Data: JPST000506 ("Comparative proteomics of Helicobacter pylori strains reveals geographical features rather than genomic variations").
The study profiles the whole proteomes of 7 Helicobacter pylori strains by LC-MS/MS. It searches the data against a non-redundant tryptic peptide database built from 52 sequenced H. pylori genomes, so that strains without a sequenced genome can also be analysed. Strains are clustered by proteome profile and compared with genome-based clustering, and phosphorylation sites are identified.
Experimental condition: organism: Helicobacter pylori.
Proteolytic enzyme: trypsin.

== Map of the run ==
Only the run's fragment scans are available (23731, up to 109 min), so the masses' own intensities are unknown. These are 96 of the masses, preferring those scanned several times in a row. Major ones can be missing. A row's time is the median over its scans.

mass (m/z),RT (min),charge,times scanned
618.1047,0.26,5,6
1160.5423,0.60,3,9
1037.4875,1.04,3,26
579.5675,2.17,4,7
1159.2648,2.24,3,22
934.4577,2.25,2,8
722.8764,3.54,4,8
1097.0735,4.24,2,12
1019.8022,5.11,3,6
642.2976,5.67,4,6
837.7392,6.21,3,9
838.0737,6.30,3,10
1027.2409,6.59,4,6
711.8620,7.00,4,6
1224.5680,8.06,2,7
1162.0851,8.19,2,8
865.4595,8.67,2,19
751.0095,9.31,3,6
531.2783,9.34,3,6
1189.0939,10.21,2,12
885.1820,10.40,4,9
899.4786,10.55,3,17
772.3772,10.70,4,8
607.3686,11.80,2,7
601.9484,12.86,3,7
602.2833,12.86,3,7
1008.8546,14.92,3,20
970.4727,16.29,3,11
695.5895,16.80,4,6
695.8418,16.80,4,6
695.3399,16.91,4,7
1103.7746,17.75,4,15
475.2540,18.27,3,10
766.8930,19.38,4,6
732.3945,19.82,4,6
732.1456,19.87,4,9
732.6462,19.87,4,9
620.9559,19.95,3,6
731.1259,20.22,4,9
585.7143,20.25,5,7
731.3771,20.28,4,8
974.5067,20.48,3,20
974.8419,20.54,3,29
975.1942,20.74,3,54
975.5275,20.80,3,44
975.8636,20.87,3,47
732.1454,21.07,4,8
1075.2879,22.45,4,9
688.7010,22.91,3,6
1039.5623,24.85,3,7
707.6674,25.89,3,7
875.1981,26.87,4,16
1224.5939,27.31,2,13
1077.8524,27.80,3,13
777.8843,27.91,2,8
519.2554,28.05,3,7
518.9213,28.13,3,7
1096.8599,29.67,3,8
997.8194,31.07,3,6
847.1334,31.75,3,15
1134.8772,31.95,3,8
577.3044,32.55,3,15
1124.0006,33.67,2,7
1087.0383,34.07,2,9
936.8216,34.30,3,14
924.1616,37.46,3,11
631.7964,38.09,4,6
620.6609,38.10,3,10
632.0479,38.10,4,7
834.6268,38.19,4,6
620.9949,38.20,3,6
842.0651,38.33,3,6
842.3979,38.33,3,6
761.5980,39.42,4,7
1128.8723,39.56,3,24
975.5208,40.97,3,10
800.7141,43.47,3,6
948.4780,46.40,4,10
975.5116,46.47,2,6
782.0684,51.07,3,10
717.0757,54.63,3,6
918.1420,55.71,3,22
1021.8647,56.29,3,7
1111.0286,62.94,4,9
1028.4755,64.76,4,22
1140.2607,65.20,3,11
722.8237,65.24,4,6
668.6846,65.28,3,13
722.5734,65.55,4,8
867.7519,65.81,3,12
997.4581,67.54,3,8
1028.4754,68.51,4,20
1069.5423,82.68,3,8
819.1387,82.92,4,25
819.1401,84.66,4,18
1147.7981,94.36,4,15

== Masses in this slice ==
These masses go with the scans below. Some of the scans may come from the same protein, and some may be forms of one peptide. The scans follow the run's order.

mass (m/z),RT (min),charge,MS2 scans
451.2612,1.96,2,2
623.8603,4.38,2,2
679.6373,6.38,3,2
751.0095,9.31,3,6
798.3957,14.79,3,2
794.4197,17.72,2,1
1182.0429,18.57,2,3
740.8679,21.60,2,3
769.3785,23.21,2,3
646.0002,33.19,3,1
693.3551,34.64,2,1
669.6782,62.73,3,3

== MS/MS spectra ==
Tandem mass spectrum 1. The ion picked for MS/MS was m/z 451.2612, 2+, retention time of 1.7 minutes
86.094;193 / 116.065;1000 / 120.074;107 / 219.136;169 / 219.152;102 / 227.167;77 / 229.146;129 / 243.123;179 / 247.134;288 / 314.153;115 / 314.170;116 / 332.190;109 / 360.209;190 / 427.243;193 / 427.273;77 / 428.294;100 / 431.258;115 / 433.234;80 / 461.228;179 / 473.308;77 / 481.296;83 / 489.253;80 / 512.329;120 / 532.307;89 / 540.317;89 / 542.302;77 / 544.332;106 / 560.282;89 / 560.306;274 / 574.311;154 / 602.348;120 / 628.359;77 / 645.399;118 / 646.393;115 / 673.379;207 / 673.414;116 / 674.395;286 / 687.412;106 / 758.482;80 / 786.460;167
Match: FVLLEALP
Chance of being right: 95%
Annotation: 116.065: y(1) | 247.134: b(2) | 673.379: b(6) | 427.243: int(LLEA) | 86.094: immonium L/I | 360.209: b(3) | 786.460: b(7) | 229.146: y(2) | 602.348: b(5) | 314.170: int(LEA) | 120.074: a(1) | 219.152: a(2) | 542.302: y(5) | 473.308: b(4)

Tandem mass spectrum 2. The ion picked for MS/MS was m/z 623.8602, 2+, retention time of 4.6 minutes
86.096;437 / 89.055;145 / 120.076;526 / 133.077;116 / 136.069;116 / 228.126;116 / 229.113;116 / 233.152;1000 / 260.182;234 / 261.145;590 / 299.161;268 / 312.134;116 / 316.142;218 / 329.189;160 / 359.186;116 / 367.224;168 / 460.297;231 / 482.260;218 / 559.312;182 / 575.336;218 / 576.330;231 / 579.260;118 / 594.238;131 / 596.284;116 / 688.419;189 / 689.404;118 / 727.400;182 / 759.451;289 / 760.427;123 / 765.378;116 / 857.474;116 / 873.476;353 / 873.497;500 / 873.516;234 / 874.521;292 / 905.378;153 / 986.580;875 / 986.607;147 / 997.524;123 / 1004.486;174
Match: FIINALDSLLK
Chance of being right: 99%
Annotation: 986.580: y(9) | 873.497: y(8) | 86.096: immonium L/I | 759.451: y(7) | 316.142: int(LDS) | 575.336: y(5) | 688.419: y(6) | 559.312: b(5)

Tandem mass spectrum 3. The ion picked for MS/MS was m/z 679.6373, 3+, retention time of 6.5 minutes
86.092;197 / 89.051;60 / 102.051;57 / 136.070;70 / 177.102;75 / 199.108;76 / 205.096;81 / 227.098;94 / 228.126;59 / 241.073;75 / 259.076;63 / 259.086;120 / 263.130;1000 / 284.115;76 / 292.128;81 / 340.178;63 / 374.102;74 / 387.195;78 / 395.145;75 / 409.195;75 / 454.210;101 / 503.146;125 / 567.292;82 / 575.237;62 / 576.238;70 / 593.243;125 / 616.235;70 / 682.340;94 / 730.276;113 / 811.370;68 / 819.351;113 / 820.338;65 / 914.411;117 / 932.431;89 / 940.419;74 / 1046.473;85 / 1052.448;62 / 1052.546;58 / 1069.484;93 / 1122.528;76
Match: YQN(+0.98)SVPEINIDEEEIPF
Chance of being right: 80%
Annotation: 593.243: b(5) | 259.086: int(EE) | 914.411: b(8)-H2O | 819.351: b(7) | 227.098: int(PE) | 682.340: int(PEINID) | 932.431: b(8) | 1046.473: b(9) | 292.128: b(2) | 199.108: int(PE-CO) | 575.237: b(5)-H2O

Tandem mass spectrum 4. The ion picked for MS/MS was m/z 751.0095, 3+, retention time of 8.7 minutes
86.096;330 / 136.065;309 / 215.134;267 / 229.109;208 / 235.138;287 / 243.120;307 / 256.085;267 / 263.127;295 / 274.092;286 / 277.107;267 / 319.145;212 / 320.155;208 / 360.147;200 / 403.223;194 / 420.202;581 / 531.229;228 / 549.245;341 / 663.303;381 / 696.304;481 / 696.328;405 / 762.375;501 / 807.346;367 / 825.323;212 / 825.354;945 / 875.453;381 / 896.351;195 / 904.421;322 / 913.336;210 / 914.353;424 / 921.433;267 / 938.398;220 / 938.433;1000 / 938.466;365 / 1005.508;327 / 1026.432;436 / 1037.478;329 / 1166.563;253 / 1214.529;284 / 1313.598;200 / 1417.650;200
Match: VYGLN(+0.98)GVMSYEVLEFETGDK
Chance of being right: 75%
Annotation: 938.433: y(8) | 825.354: y(7) | 420.202: y(4) | 696.328: y(6) | 807.346: y(7)-H2O | 549.245: y(5) | 86.096: immonium L/I | 1037.478: y(9) | 904.421: b(9)-H2O | 235.138: a(2) | 1214.529: b(11) | 921.433: y(8)-NH3 | 1166.563: y(10) | 531.229: b(5)-NH3 | 320.155: b(3) | 1313.598: b(12)

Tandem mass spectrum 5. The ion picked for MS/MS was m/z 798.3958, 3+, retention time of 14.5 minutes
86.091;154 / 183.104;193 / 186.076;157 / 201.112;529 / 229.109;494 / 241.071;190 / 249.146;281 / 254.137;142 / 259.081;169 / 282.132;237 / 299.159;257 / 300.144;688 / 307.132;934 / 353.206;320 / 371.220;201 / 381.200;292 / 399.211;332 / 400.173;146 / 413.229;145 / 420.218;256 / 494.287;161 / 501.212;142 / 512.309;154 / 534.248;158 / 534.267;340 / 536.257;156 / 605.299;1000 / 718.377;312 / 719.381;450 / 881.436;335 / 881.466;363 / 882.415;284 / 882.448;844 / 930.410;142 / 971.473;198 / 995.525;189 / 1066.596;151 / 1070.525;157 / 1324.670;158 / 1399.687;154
Match: unassigned

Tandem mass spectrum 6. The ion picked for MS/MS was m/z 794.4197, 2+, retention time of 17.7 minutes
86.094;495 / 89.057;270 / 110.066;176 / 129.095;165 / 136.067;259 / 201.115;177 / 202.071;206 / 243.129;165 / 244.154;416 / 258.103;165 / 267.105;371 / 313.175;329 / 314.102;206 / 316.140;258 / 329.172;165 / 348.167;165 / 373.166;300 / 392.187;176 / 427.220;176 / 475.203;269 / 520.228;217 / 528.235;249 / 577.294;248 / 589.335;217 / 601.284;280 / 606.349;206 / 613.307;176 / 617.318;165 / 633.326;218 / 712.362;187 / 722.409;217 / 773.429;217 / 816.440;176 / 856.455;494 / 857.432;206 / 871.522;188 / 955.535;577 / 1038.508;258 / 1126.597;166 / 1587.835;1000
Match: GSLDFIVHSVAFAPK
Chance of being right: 90%
Annotation: 1587.835: precursor | 955.535: y(9) | 86.094: immonium L/I | 856.455: y(8) | 373.166: b(4) | 633.326: b(6) | 520.228: b(5) | 722.409: y(13)++ | 712.362: b(14)-H2O++ | 1126.597: b(11)

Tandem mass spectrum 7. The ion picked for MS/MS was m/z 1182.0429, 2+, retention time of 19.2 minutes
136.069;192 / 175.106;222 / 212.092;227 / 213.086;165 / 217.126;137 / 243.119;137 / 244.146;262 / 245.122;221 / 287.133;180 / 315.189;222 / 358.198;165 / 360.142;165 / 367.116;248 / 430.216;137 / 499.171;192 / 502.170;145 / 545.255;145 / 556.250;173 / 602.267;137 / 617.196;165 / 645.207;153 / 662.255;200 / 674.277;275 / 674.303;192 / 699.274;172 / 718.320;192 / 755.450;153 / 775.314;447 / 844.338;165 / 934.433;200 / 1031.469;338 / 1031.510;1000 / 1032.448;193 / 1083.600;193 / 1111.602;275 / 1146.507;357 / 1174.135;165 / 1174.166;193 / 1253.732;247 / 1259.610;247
Match: DPNN(+0.98)GYISLEIDPFLEDDAPK
Chance of being right: 80%
Also possible: DPN(+0.98)NGYISLEIDPFLEDDAPK (15%)
Positional isomers that this scan does not fully resolve.
Annotation, taking the likeliest candidate: 1031.510: y(9) | 775.314: b(7) | 1146.507: y(10) | 1259.610: y(11) | 315.189: y(3) | 934.433: y(8) | 662.255: b(6) | 499.171: b(5) | 674.303: y(6) | 213.086: b(2) | 844.338: b(8)-H2O | 645.207: b(6)-NH3 | 545.255: y(5) | 430.216: y(4)

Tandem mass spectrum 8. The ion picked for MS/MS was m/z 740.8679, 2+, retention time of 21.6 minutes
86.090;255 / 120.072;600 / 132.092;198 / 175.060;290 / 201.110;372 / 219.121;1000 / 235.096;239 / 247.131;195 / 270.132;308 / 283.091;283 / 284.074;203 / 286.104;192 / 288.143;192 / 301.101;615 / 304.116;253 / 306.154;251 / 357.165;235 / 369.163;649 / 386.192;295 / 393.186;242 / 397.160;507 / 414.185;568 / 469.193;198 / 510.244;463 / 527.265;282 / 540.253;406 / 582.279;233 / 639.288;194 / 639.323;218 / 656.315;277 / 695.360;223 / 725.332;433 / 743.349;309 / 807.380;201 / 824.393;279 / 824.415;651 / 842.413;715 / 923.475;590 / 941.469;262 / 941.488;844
Match: QGDIIESVVFSSSL
Chance of being right: 99%
Annotation: 219.121: y(2) | 941.488: b(9) | 842.413: b(8) | 824.415: b(8)-H2O | 301.101: b(3) | 923.475: b(9)-H2O | 414.185: b(4) | 397.160: b(4)-NH3 | 510.244: b(5)-NH3 | 725.332: b(7)-H2O | 540.253: y(5) | 743.349: b(7) | 386.192: a(4) | 283.091: b(3)-H2O | 527.265: b(5) | 656.315: b(6) | 306.154: y(3) | 393.186: y(4) | 639.323: y(6) | 284.074: b(3)-NH3 | 807.380: y(8)-H2O | 639.288: b(6)-NH3 | 288.143: y(3)-H2O

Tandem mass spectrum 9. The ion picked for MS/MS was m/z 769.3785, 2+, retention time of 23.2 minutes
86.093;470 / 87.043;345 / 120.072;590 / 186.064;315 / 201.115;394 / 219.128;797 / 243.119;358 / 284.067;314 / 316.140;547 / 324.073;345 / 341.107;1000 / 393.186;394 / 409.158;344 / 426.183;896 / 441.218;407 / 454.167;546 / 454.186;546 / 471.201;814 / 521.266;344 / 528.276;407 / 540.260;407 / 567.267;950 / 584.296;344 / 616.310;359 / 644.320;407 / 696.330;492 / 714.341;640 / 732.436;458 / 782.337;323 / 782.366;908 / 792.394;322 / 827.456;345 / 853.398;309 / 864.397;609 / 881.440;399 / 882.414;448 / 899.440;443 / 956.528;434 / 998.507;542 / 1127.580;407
Match: QGD(+57.02)IIESVVFSSSL
Chance of being right: 25%
Annotation: 341.107: b(3)-NH3 | 567.267: b(5)-NH3 | 782.366: b(7)-H2O | 219.128: y(2) | 454.186: b(4)-NH3 | 998.507: b(9) | 86.093: immonium L/I | 882.414: b(8)-NH3 | 899.440: b(8) | 540.260: y(5) | 1127.580: b(10)-H2O | 881.440: b(8)-H2O | 201.115: y(2)-H2O | 393.186: y(4) | 584.296: b(5)

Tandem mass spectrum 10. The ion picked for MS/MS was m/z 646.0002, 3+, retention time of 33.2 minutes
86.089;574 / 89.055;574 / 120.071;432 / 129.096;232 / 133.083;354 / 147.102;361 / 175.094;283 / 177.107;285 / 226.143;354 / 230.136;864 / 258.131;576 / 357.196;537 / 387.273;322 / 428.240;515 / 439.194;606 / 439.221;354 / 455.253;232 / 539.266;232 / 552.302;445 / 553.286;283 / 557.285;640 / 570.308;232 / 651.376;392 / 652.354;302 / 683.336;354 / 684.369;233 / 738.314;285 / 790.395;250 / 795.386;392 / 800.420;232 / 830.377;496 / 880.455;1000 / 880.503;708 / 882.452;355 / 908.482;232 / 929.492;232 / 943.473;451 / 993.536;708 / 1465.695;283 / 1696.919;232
Match: (+57.02)-SIVAESGELITQVLYEK
Chance of being right: 70%
Annotation: 880.455: y(7) | 993.536: y(8) | 557.285: b(5) | 258.131: b(2) | 357.196: b(3) | 428.240: b(4) | 830.377: b(8) | 943.473: b(9) | 552.302: y(4) | 651.376: y(5) | 439.221: y(3) | 683.336: b(7)-H2O | 790.395: y(14)++ | 539.266: b(5)-H2O

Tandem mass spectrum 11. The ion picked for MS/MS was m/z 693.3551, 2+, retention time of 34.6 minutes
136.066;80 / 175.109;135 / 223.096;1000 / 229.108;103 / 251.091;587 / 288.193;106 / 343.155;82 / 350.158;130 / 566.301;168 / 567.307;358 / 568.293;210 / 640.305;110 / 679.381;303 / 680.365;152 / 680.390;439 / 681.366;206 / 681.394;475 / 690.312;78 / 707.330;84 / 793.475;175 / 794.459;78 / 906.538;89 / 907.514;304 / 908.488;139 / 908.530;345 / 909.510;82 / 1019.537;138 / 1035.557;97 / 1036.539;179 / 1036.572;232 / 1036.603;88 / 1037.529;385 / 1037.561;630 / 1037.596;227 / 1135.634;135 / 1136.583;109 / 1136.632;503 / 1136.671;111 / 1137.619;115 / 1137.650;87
Match: SYVEN(+0.98)ILFMLR
Chance of being right: 40%
Annotation: 223.096: a(2) | 251.091: b(2) | 908.530: y(7) M+1 | 907.514: y(7) | 679.381: y(5) | 568.293: y(9)++ | 1036.539: y(8) | 566.301: y(4) | 1019.537: y(8)-NH3 | 175.109: y(1) | 1135.634: y(9) | 350.158: b(3) | 288.193: y(2) | 707.330: b(6) | 690.312: b(6)-NH3

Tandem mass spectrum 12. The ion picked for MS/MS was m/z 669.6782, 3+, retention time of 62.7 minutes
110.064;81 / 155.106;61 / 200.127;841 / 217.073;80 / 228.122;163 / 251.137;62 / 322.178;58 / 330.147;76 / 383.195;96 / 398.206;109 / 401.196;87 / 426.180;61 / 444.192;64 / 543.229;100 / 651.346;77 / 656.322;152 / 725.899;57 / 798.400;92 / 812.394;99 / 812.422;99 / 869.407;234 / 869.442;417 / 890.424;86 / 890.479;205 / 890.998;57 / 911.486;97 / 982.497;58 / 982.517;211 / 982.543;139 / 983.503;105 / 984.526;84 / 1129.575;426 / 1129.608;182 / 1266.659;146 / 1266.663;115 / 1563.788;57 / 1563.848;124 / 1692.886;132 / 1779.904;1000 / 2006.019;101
Match: (+57.02)-GLSELALHFLGGVLC(+57.02)HAR
Chance of being right: 70%
Annotation: 1779.904: y(16) | 869.442: y(8) | 982.517: y(9) | 890.479: y(16)++ | 1129.608: y(10) | 656.322: y(5) | 1266.659: y(11) | 1692.886: y(15) | 1563.848: y(14) | 398.206: y(7)-NH3++ | 983.503: y(9) M+1 | 543.229: y(4) | 812.422: y(7) | 401.196: int(SELA) | 444.192: b(4) | 426.180: b(4)-H2O | 725.899: y(13)++

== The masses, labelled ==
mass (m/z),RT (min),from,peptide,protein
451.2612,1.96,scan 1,FVLLEALP,obg
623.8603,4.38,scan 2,FIINALDSLLK,site-specific DNA-methyltransferase (adenine-specific) (A0A496J5T8)
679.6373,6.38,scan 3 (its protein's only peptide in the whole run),YQN(+0.98)SVPEINIDEEEIPF (uncertain),"ssb, if the peptide is right (rests on one peptide)"
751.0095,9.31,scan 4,VYGLN(+0.98)GVMSYEVLEFETGDK (uncertain),"atpA, if the peptide is right"
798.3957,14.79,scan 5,unknown,-
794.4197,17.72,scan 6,GSLDFIVHSVAFAPK,fabI
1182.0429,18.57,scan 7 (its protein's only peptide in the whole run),DPNN(+0.98)GYISLEIDPFLEDDAPK (site uncertain),tal (rests on one peptide)
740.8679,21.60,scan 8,QGDIIESVVFSSSL,Peptidyl-prolyl cis-trans isomerase (A0A221J901)
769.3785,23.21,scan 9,QGD(+57.02)IIESVVFSSSL (only a guess),"Peptidyl-prolyl cis-trans isomerase (A0A221J901), if the peptide is right"
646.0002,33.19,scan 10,(+57.02)-SIVAESGELITQVLYEK (uncertain),"lysA, if the peptide is right"
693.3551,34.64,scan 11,SYVEN(+0.98)ILFMLR (only a guess),"gltA, if the peptide is right"
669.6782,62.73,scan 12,(+57.02)-GLSELALHFLGGVLC(+57.02)HAR (uncertain),"a variant or close relative of glnA, if the peptide is right"